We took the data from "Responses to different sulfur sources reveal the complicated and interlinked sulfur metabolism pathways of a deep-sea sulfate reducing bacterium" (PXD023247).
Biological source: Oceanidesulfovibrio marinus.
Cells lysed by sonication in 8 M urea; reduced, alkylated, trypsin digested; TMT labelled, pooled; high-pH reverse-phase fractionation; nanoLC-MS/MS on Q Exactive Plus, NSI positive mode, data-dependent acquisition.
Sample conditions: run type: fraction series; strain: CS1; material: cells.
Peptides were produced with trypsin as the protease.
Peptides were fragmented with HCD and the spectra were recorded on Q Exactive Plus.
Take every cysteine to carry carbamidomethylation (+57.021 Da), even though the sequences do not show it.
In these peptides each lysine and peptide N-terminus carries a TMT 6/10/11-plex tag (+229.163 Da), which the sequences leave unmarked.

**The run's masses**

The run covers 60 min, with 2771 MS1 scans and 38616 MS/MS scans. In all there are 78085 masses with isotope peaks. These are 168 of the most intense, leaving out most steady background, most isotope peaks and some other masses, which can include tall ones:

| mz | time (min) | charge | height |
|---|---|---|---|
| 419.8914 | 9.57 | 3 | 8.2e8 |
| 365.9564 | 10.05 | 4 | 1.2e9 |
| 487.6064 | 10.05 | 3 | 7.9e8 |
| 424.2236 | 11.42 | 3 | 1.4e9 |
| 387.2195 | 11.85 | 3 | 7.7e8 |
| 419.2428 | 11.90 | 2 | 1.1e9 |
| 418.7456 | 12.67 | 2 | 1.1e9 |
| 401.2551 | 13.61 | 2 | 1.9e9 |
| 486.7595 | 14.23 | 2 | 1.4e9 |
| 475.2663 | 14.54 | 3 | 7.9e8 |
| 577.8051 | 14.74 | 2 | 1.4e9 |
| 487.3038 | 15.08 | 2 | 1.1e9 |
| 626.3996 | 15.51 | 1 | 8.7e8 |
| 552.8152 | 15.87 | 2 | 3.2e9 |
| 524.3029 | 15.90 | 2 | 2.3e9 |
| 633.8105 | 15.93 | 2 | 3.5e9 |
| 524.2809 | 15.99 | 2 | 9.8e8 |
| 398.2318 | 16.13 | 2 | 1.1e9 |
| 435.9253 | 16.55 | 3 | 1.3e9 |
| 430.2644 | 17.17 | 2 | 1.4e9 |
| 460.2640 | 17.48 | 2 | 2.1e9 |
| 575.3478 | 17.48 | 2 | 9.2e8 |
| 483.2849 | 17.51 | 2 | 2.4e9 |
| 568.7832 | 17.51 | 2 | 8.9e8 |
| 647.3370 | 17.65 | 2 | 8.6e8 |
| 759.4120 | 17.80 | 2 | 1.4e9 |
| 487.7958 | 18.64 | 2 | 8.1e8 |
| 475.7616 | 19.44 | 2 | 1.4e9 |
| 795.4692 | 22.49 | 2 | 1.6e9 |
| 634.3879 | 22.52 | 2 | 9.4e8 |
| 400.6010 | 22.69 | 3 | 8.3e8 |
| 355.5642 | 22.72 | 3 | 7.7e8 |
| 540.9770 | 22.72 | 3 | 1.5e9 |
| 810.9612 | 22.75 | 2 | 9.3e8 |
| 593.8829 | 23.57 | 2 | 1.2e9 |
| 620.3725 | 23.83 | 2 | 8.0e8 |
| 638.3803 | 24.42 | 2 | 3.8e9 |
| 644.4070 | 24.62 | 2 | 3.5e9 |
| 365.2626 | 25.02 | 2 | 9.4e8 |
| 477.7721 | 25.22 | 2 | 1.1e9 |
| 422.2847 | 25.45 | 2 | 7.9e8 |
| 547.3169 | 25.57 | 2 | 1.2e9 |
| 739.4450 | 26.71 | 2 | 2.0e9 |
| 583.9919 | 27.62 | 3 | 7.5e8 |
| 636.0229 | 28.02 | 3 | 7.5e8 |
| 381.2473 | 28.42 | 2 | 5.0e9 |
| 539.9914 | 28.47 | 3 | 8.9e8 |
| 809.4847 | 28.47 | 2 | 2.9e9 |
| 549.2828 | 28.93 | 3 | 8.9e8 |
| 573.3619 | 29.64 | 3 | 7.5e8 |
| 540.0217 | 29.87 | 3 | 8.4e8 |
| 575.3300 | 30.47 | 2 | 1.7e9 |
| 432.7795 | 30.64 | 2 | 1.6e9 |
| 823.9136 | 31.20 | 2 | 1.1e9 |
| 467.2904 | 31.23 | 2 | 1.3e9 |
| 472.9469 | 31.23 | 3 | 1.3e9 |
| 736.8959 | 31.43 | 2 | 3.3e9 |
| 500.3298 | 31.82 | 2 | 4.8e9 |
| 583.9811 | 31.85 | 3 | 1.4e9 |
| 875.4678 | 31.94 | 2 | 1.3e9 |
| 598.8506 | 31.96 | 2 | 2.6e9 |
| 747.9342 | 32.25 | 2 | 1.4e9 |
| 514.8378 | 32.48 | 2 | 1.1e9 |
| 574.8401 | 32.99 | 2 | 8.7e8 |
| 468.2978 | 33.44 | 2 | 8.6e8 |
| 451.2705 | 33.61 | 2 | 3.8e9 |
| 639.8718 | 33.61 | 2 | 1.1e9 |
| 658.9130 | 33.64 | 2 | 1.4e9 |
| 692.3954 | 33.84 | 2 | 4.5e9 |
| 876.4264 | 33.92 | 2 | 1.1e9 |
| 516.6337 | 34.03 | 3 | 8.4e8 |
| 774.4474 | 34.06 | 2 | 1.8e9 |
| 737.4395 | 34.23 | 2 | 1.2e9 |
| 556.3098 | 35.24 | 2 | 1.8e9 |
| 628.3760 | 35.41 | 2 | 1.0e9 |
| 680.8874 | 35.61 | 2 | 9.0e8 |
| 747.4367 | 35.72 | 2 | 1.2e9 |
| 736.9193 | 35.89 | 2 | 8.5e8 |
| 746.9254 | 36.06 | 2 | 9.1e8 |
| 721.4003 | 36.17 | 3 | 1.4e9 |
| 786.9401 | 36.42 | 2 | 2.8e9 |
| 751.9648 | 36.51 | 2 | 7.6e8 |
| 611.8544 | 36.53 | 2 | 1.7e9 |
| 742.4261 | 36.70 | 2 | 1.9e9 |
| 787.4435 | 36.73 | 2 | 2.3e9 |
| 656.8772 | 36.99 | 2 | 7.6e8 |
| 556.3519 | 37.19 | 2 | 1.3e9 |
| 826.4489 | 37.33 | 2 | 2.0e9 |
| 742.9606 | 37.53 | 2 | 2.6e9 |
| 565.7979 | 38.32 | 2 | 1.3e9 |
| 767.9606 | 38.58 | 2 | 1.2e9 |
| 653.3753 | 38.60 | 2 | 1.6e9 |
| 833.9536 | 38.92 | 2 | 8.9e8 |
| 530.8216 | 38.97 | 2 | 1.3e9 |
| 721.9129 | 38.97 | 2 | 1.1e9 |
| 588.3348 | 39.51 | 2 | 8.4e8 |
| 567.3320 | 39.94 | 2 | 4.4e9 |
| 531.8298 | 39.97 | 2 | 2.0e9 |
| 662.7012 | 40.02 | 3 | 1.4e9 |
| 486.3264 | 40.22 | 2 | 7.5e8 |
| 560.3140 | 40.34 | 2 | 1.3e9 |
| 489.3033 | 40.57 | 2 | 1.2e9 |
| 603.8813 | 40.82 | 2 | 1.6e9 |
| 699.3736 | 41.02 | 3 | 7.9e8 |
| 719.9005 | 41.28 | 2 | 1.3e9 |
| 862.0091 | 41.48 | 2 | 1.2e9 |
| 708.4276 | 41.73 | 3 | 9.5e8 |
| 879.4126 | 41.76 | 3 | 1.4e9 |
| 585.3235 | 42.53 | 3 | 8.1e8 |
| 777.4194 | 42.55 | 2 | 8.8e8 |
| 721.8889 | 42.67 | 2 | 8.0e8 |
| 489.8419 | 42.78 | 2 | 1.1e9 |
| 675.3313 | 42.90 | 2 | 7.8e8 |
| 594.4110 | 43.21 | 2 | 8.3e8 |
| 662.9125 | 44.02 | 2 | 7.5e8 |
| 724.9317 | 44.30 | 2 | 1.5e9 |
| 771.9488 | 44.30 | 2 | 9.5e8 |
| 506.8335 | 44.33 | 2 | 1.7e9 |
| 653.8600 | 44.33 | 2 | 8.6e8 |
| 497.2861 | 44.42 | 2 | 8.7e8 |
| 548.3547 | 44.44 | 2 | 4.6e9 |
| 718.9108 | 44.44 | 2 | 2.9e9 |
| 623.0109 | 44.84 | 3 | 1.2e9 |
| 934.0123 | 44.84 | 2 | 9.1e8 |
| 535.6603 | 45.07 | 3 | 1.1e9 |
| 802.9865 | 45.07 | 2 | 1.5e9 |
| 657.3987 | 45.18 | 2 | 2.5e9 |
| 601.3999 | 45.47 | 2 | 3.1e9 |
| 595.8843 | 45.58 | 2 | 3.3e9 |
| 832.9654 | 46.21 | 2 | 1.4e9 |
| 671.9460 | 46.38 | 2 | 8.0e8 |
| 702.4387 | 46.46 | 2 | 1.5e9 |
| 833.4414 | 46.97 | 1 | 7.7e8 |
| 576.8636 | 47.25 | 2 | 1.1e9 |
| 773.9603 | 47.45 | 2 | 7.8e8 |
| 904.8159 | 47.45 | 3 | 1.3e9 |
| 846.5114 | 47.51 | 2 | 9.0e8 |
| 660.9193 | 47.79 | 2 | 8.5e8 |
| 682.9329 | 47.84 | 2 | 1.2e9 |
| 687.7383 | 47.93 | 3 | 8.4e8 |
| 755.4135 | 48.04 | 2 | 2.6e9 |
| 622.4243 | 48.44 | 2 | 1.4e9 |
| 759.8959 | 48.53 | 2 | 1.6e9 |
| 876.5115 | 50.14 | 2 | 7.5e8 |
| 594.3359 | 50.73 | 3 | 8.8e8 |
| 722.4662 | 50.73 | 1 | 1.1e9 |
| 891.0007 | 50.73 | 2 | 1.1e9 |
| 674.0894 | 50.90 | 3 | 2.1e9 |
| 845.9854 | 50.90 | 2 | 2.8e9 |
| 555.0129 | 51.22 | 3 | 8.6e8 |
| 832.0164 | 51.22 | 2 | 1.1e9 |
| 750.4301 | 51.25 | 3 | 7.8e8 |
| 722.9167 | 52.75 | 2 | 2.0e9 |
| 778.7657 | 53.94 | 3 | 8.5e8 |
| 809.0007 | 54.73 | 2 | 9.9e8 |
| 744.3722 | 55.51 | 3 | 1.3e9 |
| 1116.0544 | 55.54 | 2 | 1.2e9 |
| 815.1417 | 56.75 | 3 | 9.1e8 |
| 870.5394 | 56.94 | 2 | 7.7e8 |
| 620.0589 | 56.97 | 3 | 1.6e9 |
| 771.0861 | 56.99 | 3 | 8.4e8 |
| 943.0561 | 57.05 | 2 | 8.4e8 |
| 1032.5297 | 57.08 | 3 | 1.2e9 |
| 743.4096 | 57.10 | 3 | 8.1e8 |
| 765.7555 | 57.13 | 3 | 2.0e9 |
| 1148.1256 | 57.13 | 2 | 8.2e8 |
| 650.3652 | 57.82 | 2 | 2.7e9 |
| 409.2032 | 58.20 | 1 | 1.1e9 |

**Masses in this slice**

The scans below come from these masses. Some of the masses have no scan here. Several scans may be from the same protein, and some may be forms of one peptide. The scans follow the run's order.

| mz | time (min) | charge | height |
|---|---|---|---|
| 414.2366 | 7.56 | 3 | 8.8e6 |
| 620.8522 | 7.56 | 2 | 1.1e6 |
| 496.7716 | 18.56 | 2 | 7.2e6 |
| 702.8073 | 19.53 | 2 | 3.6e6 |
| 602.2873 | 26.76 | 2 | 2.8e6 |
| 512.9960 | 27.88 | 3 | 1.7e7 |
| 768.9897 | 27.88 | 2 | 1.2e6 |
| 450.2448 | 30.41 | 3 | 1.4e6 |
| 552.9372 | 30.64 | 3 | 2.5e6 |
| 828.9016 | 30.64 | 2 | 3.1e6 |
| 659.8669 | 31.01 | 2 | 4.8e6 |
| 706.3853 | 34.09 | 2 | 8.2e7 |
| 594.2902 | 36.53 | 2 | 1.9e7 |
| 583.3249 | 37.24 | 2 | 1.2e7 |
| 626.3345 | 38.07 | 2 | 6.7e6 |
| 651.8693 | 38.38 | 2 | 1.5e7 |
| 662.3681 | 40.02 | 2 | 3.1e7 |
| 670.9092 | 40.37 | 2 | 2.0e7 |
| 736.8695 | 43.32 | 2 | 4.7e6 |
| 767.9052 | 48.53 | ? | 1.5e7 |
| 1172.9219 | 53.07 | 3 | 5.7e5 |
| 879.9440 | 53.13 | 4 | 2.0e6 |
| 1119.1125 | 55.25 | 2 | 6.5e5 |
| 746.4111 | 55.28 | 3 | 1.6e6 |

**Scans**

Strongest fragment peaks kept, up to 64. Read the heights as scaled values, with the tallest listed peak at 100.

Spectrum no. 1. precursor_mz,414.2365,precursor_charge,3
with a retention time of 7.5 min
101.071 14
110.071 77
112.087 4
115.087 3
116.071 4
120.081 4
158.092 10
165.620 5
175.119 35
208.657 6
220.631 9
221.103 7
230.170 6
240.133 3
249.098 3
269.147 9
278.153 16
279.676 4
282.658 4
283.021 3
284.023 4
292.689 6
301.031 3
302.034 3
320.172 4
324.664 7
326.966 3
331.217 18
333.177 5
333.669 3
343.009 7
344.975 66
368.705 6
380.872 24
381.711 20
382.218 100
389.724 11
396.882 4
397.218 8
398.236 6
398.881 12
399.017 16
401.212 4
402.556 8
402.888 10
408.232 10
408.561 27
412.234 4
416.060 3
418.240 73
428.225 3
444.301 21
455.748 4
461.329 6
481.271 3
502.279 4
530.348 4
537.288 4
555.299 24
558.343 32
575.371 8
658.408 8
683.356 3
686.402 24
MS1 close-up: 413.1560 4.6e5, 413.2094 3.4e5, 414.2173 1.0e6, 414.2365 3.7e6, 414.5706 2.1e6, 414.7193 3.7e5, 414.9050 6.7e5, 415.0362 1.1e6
Likeliest peptide: TLNQHSGVR, 99%
Interpreted peaks: imm Q at 101.071 | imm H at 110.071 | imm R-NH3 at 112.087 | y1-NH3 at 158.092 | y1 at 175.119 | cleaved tag at 230.170 | y5-H2O++ at 269.147 | y5++ at 278.153 | b1 at 331.217 | y6-H2O++ at 333.177 | y6-NH3++ at 333.669 | y4-NH3 at 401.212 | parent-H2O+++ at 408.232 | parent-NH3+++ at 408.561 | b5++ at 412.234 | y4 at 418.240 | b2 at 444.301 | b6++ at 455.748 | a3 at 530.348 | y5-H2O at 537.288 | y5 at 555.299 | b3 at 558.343 | a4 at 658.408 | y6 at 683.356 | b4 at 686.402

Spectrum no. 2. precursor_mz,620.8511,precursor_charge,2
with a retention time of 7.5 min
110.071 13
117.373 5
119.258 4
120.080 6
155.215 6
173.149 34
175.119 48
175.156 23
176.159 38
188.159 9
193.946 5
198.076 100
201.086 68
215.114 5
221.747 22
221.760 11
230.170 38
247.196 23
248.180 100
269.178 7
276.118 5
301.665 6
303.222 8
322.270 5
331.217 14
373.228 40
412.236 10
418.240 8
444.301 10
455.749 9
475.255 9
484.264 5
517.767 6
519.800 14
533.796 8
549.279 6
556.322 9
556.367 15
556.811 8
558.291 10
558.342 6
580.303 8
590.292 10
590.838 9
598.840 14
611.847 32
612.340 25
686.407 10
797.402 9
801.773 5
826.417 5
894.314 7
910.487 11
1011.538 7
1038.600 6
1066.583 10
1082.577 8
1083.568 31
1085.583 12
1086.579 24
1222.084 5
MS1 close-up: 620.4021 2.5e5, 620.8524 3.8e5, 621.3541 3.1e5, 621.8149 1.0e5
Same neutral mass as scan 1, in a different charge state and at about the same time. Recurring here: scan 1's b1, b2, b3, b4, b5++, b6++, y1 and y4.
Likeliest peptide: TLNQHSGVR, 99%
Interpreted peaks: imm H at 110.071 | y1 at 175.119 | cleaved tag at 230.170 | a1 at 303.222 | b1 at 331.217 | b5++ at 412.236 | y4 at 418.240 | b2 at 444.301 | b6++ at 455.749 | b7-H2O++ at 475.255 | b7++ at 484.264 | b8++ at 533.796 | b3 at 558.342 | parent-H2O++ at 611.847 | parent-NH3++ at 612.340 | b4 at 686.407 | y7 at 797.402 | b6 at 910.487 | b8 at 1066.583

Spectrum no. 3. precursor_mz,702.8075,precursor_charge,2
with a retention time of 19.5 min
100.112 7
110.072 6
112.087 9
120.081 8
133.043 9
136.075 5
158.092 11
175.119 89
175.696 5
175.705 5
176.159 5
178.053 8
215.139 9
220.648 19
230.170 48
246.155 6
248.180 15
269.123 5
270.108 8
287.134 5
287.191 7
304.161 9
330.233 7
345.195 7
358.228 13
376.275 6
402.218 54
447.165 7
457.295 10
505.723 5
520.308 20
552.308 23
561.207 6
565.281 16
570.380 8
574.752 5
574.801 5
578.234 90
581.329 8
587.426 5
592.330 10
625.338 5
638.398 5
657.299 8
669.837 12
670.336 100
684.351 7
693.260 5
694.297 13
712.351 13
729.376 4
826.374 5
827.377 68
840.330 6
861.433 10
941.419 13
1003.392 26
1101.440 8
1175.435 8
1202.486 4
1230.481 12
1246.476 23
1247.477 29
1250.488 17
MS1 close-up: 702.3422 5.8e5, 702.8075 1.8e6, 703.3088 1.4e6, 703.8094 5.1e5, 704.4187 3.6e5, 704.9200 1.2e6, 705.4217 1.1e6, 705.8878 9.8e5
Likeliest peptide: GDYFDNCER, 99%
Interpreted peaks: imm R-NH3 at 112.087 | imm F at 120.081 | imm C(cam) at 133.043 | imm Y at 136.075 | y1-NH3 at 158.092 | y1 at 175.119 | cleaved tag at 230.170 | y2-NH3 at 287.134 | b1 at 287.191 | y2 at 304.161 | b2 at 402.218 | y3-NH3 at 447.165 | y4-NH3 at 561.207 | b3 at 565.281 | y4 at 578.234 | a4 at 684.351 | y5 at 693.260 | parent-NH3++ at 694.297 | b4 at 712.351 | b5 at 827.377 | y6 at 840.330 | b6 at 941.419 | y7 at 1003.392 | b7 at 1101.440 | b8 at 1230.481

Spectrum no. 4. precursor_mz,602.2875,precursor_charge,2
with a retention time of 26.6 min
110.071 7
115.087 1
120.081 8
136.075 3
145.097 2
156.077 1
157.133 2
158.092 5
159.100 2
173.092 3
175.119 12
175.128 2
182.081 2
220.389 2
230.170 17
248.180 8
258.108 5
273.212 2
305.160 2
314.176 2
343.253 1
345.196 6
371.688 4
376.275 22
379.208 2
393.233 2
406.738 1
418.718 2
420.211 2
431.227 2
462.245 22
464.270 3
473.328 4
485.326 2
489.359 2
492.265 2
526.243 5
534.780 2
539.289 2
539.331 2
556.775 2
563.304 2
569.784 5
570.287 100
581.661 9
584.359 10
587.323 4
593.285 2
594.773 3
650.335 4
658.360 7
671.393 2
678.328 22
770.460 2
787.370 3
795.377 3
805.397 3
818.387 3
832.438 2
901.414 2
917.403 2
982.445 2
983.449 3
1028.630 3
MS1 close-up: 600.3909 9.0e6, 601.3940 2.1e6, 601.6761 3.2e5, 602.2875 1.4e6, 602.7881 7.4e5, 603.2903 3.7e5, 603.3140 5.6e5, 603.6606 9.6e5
Likeliest peptide: DFADM(+15.99)GFR, 99%
Interpreted peaks: imm F at 120.081 | y1-NH3 at 158.092 | y1 at 175.119 | cleaved tag at 230.170 | y2-NH3 at 305.160 | b1 at 345.196 | y3 at 379.208 | y4-CH4SO at 462.245 | a2 at 464.270 | b2 at 492.265 | y4 at 526.243 | b3 at 563.304 | parent-CH4SO++ at 570.287 | parent-H2O++ at 593.285 | a4 at 650.335 | b4 at 678.328 | y7-CH4SO at 795.377 | b6-CH4SO at 818.387

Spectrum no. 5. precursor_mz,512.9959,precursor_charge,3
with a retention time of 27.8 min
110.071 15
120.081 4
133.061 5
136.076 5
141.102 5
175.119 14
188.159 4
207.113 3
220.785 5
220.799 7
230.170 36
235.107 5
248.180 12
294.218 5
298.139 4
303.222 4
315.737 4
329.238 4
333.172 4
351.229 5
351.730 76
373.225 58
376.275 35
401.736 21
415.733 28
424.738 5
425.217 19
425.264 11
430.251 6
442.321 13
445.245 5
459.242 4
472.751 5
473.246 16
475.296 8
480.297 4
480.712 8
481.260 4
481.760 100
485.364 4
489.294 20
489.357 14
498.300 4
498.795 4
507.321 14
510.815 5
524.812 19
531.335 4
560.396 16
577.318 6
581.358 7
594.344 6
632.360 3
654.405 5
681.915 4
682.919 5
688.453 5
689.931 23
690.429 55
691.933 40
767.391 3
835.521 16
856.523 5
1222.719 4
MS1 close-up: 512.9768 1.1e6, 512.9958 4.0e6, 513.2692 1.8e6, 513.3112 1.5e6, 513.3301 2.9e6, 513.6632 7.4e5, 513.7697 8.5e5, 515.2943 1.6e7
Likeliest peptide: KDFQAIK, 99%
Interpreted peaks: imm F at 120.081 | cleaved tag at 230.170 | b1++ at 294.218 | b2++ at 351.730 | y1 at 376.275 | b3++ at 425.264 | b4++ at 489.294 | y2 at 489.357 | parent-NH3+++ at 507.321 | b5++ at 524.812 | y3 at 560.396 | b6++ at 581.358 | y4 at 688.453 | y5 at 835.521

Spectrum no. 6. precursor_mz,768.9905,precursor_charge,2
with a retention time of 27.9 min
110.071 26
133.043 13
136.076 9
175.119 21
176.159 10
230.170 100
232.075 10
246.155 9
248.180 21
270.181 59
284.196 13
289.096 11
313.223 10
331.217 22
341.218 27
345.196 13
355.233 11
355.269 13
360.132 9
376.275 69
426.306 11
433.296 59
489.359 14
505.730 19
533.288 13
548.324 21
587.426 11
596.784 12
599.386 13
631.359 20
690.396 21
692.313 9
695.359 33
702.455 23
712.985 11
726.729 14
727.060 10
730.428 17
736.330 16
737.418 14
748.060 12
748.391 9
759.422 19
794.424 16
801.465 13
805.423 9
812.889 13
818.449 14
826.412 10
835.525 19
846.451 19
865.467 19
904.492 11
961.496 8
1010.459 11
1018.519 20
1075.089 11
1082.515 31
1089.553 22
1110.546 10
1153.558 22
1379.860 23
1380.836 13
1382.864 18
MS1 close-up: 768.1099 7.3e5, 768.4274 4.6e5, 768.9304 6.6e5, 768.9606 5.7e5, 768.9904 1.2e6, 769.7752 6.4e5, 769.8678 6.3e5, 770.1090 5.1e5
Same neutral mass as scan 5, at another charge and at about the same time. Shared peaks include scan 5's y1, y2 and y5.
Likeliest peptide: KDFQAIK, 90%
Interpreted peaks: cleaved tag at 230.170 | y1 at 376.275 | y2 at 489.359 | b1 at 587.426 | b2 at 702.455 | y5 at 835.525

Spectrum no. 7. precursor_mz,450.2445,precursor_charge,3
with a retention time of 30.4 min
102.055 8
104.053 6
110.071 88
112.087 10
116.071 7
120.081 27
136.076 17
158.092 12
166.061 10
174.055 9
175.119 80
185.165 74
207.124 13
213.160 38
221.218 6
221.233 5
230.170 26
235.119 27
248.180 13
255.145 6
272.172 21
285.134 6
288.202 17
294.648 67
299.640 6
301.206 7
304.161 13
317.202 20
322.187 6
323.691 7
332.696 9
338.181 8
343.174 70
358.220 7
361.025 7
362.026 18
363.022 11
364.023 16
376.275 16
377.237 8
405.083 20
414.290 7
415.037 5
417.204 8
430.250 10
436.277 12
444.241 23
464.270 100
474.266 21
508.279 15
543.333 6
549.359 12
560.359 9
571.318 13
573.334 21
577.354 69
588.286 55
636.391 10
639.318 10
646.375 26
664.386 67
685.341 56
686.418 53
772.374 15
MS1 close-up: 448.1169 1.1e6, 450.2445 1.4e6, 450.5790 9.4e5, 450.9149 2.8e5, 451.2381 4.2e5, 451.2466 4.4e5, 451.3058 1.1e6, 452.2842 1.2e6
Likeliest peptide: SFLSPHFER, 99%
Interpreted peaks: imm E at 102.055 | imm H at 110.071 | imm R-NH3 at 112.087 | imm F at 120.081 | y1-NH3 at 158.092 | y1 at 175.119 | int. PH-CO at 207.124 | cleaved tag at 230.170 | int. PH at 235.119 | int. HF at 285.134 | y4++ at 294.648 | y2 at 304.161 | b1 at 317.202 | y5++ at 343.174 | a2 at 436.277 | parent-H2O+++ at 444.241 | b2 at 464.270 | a3 at 549.359 | b3 at 577.354 | y4 at 588.286 | a4 at 636.391 | b4-H2O at 646.375 | b4 at 664.386 | y5 at 685.341 | y6 at 772.374

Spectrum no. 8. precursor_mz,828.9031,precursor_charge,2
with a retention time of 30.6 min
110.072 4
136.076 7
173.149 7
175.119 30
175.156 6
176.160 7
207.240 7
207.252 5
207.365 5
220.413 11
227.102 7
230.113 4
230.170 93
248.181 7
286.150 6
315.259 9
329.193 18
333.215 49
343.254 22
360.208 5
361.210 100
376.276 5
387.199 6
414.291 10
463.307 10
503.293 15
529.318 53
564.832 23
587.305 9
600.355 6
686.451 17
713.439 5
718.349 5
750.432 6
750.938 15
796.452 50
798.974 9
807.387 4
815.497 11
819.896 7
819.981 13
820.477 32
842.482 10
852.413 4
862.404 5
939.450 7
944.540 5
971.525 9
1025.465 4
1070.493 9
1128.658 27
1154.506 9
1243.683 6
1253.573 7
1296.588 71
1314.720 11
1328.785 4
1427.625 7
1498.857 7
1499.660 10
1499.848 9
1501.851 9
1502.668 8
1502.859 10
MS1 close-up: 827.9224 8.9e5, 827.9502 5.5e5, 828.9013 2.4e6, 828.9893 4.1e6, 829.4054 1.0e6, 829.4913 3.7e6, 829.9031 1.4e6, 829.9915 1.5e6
Likeliest peptide: MPEMSGYEVTQR, 99%
Interpreted peaks: imm Y at 136.076 | y1 at 175.119 | cleaved tag at 230.170 | y2-NH3 at 286.150 | a1 at 333.215 | b1 at 361.210 | y3-NH3 at 387.199 | y4 at 503.293 | b3 at 587.305 | b4 at 718.349 | parent-H2O++ at 819.896 | y7 at 852.413 | b6 at 862.404 | y8 at 939.450 | b7 at 1025.465 | y9 at 1070.493 | b8 at 1154.506 | b9 at 1253.573 | y11 at 1296.588
Probable co-eluting peptide: LADALEEKPGR, 2+, precursor 828.99. Ions: y3 at 329.193 | b2 at 414.291 | b3 at 529.318 | b4 at 600.355 | y4 at 686.451 | b5 at 713.439 | y5 at 815.497 | b6 at 842.482 | y6 at 944.540 | b7 at 971.525 | y8 at 1128.658 | y9 at 1243.683 | y10 at 1314.720 | b8 at 1328.785

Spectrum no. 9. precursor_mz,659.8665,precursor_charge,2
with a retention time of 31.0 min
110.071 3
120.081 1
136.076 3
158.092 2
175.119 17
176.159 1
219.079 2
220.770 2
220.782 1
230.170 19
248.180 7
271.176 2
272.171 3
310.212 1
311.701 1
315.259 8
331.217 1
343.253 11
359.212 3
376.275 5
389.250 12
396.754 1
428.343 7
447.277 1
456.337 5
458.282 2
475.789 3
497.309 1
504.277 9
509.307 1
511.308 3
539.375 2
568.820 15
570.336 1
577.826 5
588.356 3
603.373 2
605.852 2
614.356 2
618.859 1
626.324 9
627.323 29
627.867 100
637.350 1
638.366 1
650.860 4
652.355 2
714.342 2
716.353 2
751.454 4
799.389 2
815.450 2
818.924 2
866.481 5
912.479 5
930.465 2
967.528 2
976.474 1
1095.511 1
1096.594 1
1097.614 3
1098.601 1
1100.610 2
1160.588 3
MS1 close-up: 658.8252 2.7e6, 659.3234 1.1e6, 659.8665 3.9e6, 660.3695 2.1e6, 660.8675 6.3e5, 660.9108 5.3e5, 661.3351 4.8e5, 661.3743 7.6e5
Likeliest peptide: IIM(+15.99)PDDTIR, 99%
Interpreted peaks: y1-NH3 at 158.092 | y1 at 175.119 | cleaved tag at 230.170 | y2-NH3 at 271.176 | a1 at 315.259 | b1 at 343.253 | y3 at 389.250 | a2 at 428.343 | b2 at 456.337 | y4 at 504.277 | b3-CH4SO at 539.375 | b3 at 603.373 | parent-CH4SO++ at 627.867 | parent-H2O++ at 650.860 | y6 at 716.353 | b5-CH4SO at 751.454 | y7-CH4SO at 799.389 | b5 at 815.450 | b6-CH4SO at 866.481 | y8-CH4SO at 912.479 | b7-CH4SO at 967.528 | y8 at 976.474

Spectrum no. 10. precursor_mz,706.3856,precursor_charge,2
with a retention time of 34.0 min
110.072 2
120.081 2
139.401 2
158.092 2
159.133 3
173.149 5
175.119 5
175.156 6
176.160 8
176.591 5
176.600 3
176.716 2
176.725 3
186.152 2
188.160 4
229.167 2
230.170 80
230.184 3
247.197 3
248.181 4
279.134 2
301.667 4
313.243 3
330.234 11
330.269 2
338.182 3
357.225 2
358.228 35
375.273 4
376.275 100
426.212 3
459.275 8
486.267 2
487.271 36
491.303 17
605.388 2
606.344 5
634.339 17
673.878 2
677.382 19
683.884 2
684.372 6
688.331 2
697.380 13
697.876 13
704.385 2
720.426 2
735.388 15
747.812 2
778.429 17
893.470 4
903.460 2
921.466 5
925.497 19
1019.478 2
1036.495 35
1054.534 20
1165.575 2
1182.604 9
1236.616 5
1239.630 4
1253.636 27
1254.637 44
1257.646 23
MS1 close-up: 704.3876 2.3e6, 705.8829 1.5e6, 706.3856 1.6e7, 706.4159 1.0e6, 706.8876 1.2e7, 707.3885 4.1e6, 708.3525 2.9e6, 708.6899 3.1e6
Likeliest peptide: QEFTWDK, 99%
Interpreted peaks: imm F at 120.081 | cleaved tag at 230.170 | a1 at 330.234 | b1 at 358.228 | y1 at 376.275 | a2 at 459.275 | b2 at 487.271 | y2 at 491.303 | a3 at 606.344 | b3 at 634.339 | y3 at 677.382 | parent-H2O++ at 697.380 | parent-NH3++ at 697.876 | b4 at 735.388 | y4 at 778.429 | a5 at 893.470 | b5-H2O at 903.460 | b5 at 921.466 | y5 at 925.497 | b6 at 1036.495 | y6 at 1054.534

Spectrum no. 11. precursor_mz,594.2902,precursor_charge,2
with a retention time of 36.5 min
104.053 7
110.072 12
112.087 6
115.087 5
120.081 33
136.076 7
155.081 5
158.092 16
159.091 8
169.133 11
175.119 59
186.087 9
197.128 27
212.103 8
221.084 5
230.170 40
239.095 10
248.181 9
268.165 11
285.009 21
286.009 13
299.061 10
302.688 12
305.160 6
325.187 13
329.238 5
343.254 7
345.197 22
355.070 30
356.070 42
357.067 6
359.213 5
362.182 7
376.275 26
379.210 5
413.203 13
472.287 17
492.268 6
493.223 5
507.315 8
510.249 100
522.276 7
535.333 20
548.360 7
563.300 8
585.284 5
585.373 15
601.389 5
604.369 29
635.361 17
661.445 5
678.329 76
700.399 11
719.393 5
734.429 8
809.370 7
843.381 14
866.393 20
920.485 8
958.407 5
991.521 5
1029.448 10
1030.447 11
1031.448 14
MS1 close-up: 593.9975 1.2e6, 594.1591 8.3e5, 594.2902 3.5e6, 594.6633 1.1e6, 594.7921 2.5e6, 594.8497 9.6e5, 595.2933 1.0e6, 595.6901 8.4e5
Relative to scan 4, the neutral mass is about 15.99 Da lighter. The peaks in common include scan 4's b1, b2, b3, b4, y1 and y3. Moved by the same mass: that scan's y4 to 510.249.
Likeliest peptide: DFADMGFR, 99%
Interpreted peaks: imm M at 104.053 | imm R-NH3 at 112.087 | imm F at 120.081 | y1-NH3 at 158.092 | y1 at 175.119 | cleaved tag at 230.170 | y2-NH3 at 305.160 | b1 at 345.197 | y3-NH3 at 362.182 | y3 at 379.210 | b2 at 492.268 | y4-NH3 at 493.223 | y4 at 510.249 | b3 at 563.300 | parent-H2O++ at 585.284 | b4 at 678.329 | b5 at 809.370 | y7 at 843.381 | b6 at 866.393

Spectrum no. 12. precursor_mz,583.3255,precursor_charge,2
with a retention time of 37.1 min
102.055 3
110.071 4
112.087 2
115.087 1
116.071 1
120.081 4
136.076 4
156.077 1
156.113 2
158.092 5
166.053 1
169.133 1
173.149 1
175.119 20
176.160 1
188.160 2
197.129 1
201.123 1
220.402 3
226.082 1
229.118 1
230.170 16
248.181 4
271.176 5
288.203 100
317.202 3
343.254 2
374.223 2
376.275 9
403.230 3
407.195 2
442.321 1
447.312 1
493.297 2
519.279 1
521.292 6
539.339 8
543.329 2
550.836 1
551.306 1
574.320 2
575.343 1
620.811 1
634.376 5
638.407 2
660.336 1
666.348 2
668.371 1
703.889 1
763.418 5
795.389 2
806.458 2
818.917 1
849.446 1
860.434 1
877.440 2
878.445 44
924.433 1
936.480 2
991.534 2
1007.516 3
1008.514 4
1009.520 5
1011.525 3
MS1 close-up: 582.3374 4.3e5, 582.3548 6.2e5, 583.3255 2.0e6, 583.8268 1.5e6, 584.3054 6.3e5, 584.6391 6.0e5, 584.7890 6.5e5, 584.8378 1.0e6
Likeliest peptide: SGFLEDLR, 99%
Interpreted peaks: imm E at 102.055 | imm R-NH3 at 112.087 | imm F at 120.081 | y1-NH3 at 158.092 | y1 at 175.119 | int. DL-CO at 201.123 | int. DL at 229.118 | cleaved tag at 230.170 | y2-NH3 at 271.176 | y2 at 288.203 | b1 at 317.202 | b2 at 374.223 | y3 at 403.230 | a3 at 493.297 | b3 at 521.292 | parent-H2O++ at 574.320 | b4 at 634.376 | b5 at 763.418 | y7 at 849.446 | b6-H2O at 860.434 | b6 at 878.445 | b7 at 991.534

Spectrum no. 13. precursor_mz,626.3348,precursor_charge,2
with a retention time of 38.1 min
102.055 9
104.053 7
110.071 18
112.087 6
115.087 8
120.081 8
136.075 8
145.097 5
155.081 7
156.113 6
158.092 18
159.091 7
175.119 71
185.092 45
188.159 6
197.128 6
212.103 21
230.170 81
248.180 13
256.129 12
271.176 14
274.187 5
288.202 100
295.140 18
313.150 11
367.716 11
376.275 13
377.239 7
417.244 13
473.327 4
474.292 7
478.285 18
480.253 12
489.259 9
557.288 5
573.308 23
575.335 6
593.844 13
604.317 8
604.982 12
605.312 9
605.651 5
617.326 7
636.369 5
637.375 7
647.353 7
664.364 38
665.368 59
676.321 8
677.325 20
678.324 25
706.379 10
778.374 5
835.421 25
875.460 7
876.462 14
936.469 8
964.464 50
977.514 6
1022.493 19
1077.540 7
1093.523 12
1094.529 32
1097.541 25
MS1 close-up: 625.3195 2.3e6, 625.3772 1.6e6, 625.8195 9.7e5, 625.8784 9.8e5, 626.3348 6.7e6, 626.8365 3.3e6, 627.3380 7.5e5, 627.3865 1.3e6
Likeliest peptide: PFTMEELR, 99%
Interpreted peaks: imm E at 102.055 | imm M at 104.053 | imm R-NH3 at 112.087 | imm F at 120.081 | y1-NH3 at 158.092 | y1 at 175.119 | cleaved tag at 230.170 | y2-NH3 at 271.176 | y2 at 288.202 | y3 at 417.244 | b2 at 474.292 | b3 at 575.335 | parent-H2O++ at 617.326 | y5 at 677.325 | b4 at 706.379 | y6 at 778.374 | b5 at 835.421 | a6 at 936.469 | b6 at 964.464 | b7 at 1077.540

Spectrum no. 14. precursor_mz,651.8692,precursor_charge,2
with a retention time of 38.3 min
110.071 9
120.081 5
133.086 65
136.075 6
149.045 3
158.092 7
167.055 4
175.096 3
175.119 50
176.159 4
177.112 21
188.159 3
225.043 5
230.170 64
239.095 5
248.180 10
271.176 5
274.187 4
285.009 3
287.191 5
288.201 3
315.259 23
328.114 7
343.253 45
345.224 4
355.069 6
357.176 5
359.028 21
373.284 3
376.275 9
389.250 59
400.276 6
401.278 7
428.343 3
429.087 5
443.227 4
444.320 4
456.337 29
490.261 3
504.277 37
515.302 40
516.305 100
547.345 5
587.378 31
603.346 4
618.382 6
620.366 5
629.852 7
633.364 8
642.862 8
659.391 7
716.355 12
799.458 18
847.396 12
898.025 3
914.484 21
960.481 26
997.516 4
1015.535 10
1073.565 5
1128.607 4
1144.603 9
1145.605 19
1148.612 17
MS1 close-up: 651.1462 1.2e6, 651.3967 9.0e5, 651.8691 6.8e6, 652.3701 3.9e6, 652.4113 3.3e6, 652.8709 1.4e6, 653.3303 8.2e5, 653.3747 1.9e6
Compared with scan 9, the neutral mass is about 15.99 Da lighter. The peaks in common include scan 9's b1, b2, y1, y3, y4 and y6. Moved by the same mass: that scan's b3 to 587.378, b5 to 799.458, y8 to 960.481.
Likeliest peptide: IIMPDDTIR, 99%
Interpreted peaks: y1-NH3 at 158.092 | y1 at 175.119 | cleaved tag at 230.170 | y2-NH3 at 271.176 | y2 at 288.201 | a1 at 315.259 | int. PDD at 328.114 | b1 at 343.253 | y3 at 389.250 | a2 at 428.343 | b2 at 456.337 | y4 at 504.277 | b3 at 587.378 | parent-H2O++ at 642.862 | y6 at 716.355 | b5 at 799.458 | y7 at 847.396 | b6 at 914.484 | y8 at 960.481 | b7-H2O at 997.516 | b7 at 1015.535 | b8 at 1128.607

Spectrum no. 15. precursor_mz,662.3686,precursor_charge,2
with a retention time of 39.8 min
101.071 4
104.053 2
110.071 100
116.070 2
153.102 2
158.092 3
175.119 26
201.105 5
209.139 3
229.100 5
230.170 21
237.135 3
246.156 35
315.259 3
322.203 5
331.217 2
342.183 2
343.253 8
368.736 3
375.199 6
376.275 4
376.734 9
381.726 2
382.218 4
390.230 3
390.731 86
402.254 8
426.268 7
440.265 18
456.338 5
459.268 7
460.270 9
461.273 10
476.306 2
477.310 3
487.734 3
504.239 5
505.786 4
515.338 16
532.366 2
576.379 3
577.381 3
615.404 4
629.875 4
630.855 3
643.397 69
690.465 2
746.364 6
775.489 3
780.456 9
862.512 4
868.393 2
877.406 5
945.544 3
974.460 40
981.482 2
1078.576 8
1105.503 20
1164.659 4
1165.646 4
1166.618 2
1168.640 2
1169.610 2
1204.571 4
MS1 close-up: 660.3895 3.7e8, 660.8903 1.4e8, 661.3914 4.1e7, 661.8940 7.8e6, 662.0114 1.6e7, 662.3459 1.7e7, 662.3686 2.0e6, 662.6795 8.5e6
Likeliest peptide: IIYGVMGDAR, 99%
Interpreted peaks: imm M at 104.053 | y1-NH3 at 158.092 | y1 at 175.119 | cleaved tag at 230.170 | y2 at 246.156 | a1 at 315.259 | b1 at 343.253 | b2 at 456.338 | b5 at 775.489 | y8 at 868.393 | b7-H2O at 945.544 | y9 at 981.482 | b8 at 1078.576
Probable co-eluting peptide: TAIQHVMPMLEEAER, 3+, precursor 662.01. Ions: y3 at 375.199 | b2 at 402.254 | y4 at 504.239 | b3 at 515.338 | b4 at 643.397 | y6 at 746.364 | b5 at 780.456 | y7 at 877.406 | y8 at 974.460 | y9 at 1105.503 | y10 at 1204.571

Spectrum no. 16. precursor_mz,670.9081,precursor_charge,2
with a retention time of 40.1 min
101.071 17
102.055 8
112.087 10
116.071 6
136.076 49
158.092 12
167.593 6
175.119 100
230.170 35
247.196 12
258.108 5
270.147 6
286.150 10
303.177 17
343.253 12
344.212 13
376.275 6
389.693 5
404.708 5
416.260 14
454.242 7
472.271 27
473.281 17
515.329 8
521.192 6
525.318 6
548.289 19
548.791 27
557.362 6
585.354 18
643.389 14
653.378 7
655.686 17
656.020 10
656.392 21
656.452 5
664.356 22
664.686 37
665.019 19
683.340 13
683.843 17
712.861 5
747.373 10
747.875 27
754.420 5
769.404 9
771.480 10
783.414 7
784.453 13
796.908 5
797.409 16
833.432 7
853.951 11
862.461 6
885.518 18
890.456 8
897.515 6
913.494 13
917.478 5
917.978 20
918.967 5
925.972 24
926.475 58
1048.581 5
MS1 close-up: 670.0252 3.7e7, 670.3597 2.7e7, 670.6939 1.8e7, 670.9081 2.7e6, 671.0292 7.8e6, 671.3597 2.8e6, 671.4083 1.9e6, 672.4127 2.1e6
Likeliest peptide: LTPVLDAVQR, 75%
Interpreted peaks: imm Q at 101.071 | imm R-NH3 at 112.087 | y1-NH3 at 158.092 | y1 at 175.119 | cleaved tag at 230.170 | y2-NH3 at 286.150 | y2 at 303.177 | b1 at 343.253 | y4 at 473.281 | y8 at 897.515

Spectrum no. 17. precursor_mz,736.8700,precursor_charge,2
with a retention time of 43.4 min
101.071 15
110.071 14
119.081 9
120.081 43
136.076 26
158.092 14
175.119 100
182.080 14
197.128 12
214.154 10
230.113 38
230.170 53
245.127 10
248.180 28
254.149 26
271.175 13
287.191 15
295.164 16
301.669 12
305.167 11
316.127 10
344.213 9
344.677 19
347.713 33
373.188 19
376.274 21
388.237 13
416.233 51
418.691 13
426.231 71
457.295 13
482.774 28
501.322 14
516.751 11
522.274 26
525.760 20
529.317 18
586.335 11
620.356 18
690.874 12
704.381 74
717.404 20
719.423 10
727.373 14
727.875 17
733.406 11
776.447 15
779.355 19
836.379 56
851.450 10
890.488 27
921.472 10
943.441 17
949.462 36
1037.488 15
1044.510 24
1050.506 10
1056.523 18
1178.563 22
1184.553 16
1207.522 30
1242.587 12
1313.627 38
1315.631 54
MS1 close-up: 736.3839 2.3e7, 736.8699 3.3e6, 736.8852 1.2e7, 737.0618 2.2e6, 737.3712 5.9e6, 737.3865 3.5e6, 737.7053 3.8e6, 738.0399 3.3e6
Likeliest peptide: YEPCGLTQIY, 99%
Interpreted peaks: imm Q at 101.071 | imm Y at 136.076 | y1 at 182.080 | cleaved tag at 230.170 | y2 at 295.164 | b2 at 522.274 | b4 at 779.355 | b5 at 836.379 | a6 at 921.472 | b6 at 949.462 | b7 at 1050.506 | b8 at 1178.563

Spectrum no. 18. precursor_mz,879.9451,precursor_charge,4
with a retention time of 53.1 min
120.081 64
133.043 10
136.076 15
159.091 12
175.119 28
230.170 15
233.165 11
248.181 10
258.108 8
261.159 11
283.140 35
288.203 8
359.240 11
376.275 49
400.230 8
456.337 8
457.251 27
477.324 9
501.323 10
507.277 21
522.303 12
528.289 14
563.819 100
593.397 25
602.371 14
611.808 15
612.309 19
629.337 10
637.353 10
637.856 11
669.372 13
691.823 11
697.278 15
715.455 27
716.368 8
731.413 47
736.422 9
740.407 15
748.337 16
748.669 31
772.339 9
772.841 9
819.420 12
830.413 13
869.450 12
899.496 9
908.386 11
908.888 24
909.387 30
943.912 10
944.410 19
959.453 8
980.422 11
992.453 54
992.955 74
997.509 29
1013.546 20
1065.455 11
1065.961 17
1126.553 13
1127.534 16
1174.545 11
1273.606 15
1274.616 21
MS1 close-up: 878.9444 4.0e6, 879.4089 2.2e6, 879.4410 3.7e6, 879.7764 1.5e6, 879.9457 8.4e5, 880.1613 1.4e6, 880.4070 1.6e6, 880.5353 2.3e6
Likeliest peptide: TLGTEPANLFLFPPSGQDDISQENSTAGPQR, 99%
Interpreted peaks: imm F at 120.081 | y1 at 175.119 | cleaved tag at 230.170 | int. PAN at 283.140 | y3 at 400.230 | y4 at 457.251 | b3 at 501.323 | y5 at 528.289 | b4 at 602.371 | y6-NH3 at 612.309 | y6 at 629.337 | y7 at 716.368 | b5 at 731.413 | y8 at 830.413 | b7 at 899.496 | y9 at 959.453 | y19++ at 992.453 | y19++ M+1 at 992.955 | b8 at 1013.546 | y11 at 1174.545

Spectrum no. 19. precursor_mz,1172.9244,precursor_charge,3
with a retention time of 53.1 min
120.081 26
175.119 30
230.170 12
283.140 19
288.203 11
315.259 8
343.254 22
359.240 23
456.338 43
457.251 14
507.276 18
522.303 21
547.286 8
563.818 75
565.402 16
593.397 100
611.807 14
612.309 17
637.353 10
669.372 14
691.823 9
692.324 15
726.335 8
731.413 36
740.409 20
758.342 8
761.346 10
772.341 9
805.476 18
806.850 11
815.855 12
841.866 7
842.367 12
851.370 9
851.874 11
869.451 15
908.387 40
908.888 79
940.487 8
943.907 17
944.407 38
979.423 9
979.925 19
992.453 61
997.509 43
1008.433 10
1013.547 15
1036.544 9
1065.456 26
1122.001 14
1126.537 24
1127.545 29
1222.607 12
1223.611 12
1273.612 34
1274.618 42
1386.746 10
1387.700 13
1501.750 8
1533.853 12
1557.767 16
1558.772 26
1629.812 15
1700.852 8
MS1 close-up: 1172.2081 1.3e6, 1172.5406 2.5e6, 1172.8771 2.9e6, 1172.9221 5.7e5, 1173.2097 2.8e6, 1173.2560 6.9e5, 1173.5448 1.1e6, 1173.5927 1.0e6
Same neutral mass as scan 18, in a different charge state and at about the same time. Shared peaks include scan 18's b5, b8, y1, y4 and y19++.
Likeliest peptide: TLGTEPANLFLFPPSGQDDISQENSTAGPQR, 60%
Interpreted peaks: imm F at 120.081 | y1 at 175.119 | cleaved tag at 230.170 | y4 at 457.251 | y6-NH3 at 612.309 | b5 at 731.413 | y19++ at 992.453 | b8 at 1013.547 | b12 at 1533.853

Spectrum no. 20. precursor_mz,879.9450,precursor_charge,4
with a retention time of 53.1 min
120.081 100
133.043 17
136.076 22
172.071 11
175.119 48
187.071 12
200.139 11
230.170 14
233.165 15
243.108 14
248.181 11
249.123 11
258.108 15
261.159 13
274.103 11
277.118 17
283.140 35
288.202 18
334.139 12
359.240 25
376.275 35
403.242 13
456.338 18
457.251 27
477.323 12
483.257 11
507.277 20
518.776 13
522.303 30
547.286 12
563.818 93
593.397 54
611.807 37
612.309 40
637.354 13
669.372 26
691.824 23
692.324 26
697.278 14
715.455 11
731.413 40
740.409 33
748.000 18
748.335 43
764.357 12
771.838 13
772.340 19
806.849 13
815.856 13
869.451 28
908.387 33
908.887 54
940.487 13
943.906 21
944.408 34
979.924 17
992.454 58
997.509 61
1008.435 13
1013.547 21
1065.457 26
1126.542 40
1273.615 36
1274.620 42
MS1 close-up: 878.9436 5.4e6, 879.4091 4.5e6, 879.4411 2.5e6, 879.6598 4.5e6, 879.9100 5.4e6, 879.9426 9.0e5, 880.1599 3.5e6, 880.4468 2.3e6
Same precursor as scan 18 and at about the same time. Recurring here: that scan's b5, b8, y1, y4 and y19++.
Likeliest peptide: TLGTEPANLFLFPPSGQDDISQENSTAGPQR, 60%
Interpreted peaks: imm F at 120.081 | y1 at 175.119 | cleaved tag at 230.170 | int. PAN at 283.140 | y4 at 457.251 | y6-NH3 at 612.309 | b5 at 731.413 | y19++ at 992.454 | b8 at 1013.547

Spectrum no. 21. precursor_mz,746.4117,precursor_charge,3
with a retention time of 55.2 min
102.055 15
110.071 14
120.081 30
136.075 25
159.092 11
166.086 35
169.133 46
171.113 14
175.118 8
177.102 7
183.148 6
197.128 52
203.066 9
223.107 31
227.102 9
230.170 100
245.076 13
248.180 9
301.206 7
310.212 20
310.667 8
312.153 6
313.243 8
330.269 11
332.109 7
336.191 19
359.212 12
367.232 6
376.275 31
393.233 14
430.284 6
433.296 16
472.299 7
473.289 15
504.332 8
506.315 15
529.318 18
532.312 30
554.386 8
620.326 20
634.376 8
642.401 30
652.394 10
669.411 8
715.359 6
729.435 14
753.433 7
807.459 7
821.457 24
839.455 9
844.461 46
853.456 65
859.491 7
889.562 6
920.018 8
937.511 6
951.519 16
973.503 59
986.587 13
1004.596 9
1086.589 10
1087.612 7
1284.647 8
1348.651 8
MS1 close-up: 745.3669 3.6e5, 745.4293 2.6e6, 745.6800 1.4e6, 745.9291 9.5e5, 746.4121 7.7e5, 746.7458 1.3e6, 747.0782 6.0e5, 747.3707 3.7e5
Likeliest peptide: ELGLSDELM(+15.99)DKPVLGF, 99%
Interpreted peaks: imm E at 102.055 | imm F at 120.081 | y1 at 166.086 | int. PV-CO at 169.133 | int. LG at 171.113 | int. PV at 197.128 | int. SD at 203.066 | y2 at 223.107 | cleaved tag at 230.170 | int. DE at 245.076 | int. PVL at 310.212 | int. SDE at 332.109 | y3 at 336.191 | b1 at 359.212 | int. PVLG at 367.232 | b2 at 472.299 | int. DK at 473.289 | b3 at 529.318 | y5 at 532.312 | int. KPV at 554.386 | int. M(+15.99)DK at 620.326 | b4 at 642.401 | int. DKPV at 669.411 | b5 at 729.435 | b6 at 844.461 | b11++ at 853.456 | y6 at 889.562 | b13++ at 951.519 | b7 at 973.503 | y7-H2O at 986.587 | y7 at 1004.596 | b8 at 1086.589 | b10-CH4SO at 1284.647 | b10 at 1348.651

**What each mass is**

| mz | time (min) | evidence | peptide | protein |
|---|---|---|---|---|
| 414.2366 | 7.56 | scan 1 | TLNQHSGVR | histidine kinase (A0ABX6NHY2) |
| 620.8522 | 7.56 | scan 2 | TLNQHSGVR | histidine kinase (A0ABX6NHY2) |
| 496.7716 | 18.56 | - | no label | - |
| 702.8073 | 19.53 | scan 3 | GDYFDNCER | glgA |
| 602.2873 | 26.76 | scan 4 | DFADM(+15.99)GFR | UDP:flavonoid glycosyltransferase YjiC, YdhE family (A0ABX6NDK3) |
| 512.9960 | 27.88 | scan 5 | KDFQAIK | histidine kinase (A0ABX6NHY2) |
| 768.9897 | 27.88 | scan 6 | KDFQAIK | histidine kinase (A0ABX6NHY2) |
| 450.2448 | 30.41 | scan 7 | SFLSPHFER | histidine kinase (A0ABX6NHY2) |
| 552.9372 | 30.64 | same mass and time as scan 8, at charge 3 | MPEMSGYEVTQR | histidine kinase (A0ABX6NHY2) |
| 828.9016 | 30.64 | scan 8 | MPEMSGYEVTQR | histidine kinase (A0ABX6NHY2) |
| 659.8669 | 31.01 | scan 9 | IIM(+15.99)PDDTIR | histidine kinase (A0ABX6NHY2) |
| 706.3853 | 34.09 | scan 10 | QEFTWDK | glgA |
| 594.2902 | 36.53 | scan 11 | DFADMGFR | UDP:flavonoid glycosyltransferase YjiC, YdhE family (A0ABX6NDK3) |
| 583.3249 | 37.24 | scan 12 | SGFLEDLR | UDP:flavonoid glycosyltransferase YjiC, YdhE family (A0ABX6NDK3) |
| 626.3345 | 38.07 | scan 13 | PFTMEELR | histidine kinase (A0ABX6NHY2) |
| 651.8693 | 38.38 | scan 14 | IIMPDDTIR | histidine kinase (A0ABX6NHY2) |
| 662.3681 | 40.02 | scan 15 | IIYGVMGDAR | UDP:flavonoid glycosyltransferase YjiC, YdhE family (A0ABX6NDK3) |
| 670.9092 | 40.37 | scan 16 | LTPVLDAVQR (uncertain) | UDP:flavonoid glycosyltransferase YjiC, YdhE family (A0ABX6NDK3), if the peptide is right |
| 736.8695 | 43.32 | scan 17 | YEPCGLTQIY | glgA |
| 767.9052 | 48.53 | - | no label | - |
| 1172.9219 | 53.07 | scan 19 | TLGTEPANLFLFPPSGQDDISQENSTAGPQR (uncertain) | histidine kinase (A0ABX6NHY2), if the peptide is right |
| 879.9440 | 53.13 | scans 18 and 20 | TLGTEPANLFLFPPSGQDDISQENSTAGPQR | histidine kinase (A0ABX6NHY2) |
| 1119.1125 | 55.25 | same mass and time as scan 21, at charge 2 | ELGLSDELM(+15.99)DKPVLGF | glgA |
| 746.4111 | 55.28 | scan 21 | ELGLSDELM(+15.99)DKPVLGF | glgA |

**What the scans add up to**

- Scans 1, 2, 5, 6, 7, 8, 9, 13, 14 and 18: 7 peptides of histidine kinase (E8L03_10575, A0ABX6NHY2). These scans cover residues 56-86, 151-157, 176-184, 417-425, 473-481, 834-845 and 887-894 of its 902 residues. Scans 19 and 20 may belong here too.
- Scans 3, 10, 17 and 21: 4 peptides of Glycogen synthase (glgA, A0ABX6NBJ3). These scans cover residues 108-116, 293-308, 387-396 and 464-470 of its 486 residues.
- Scans 4, 11, 12 and 15: 3 peptides of UDP:flavonoid glycosyltransferase YjiC, YdhE family (E8L03_05545, A0ABX6NDK3). These scans cover residues 4-13, 45-52 and 247-254 of its 349 residues. Scan 16 may belong here too.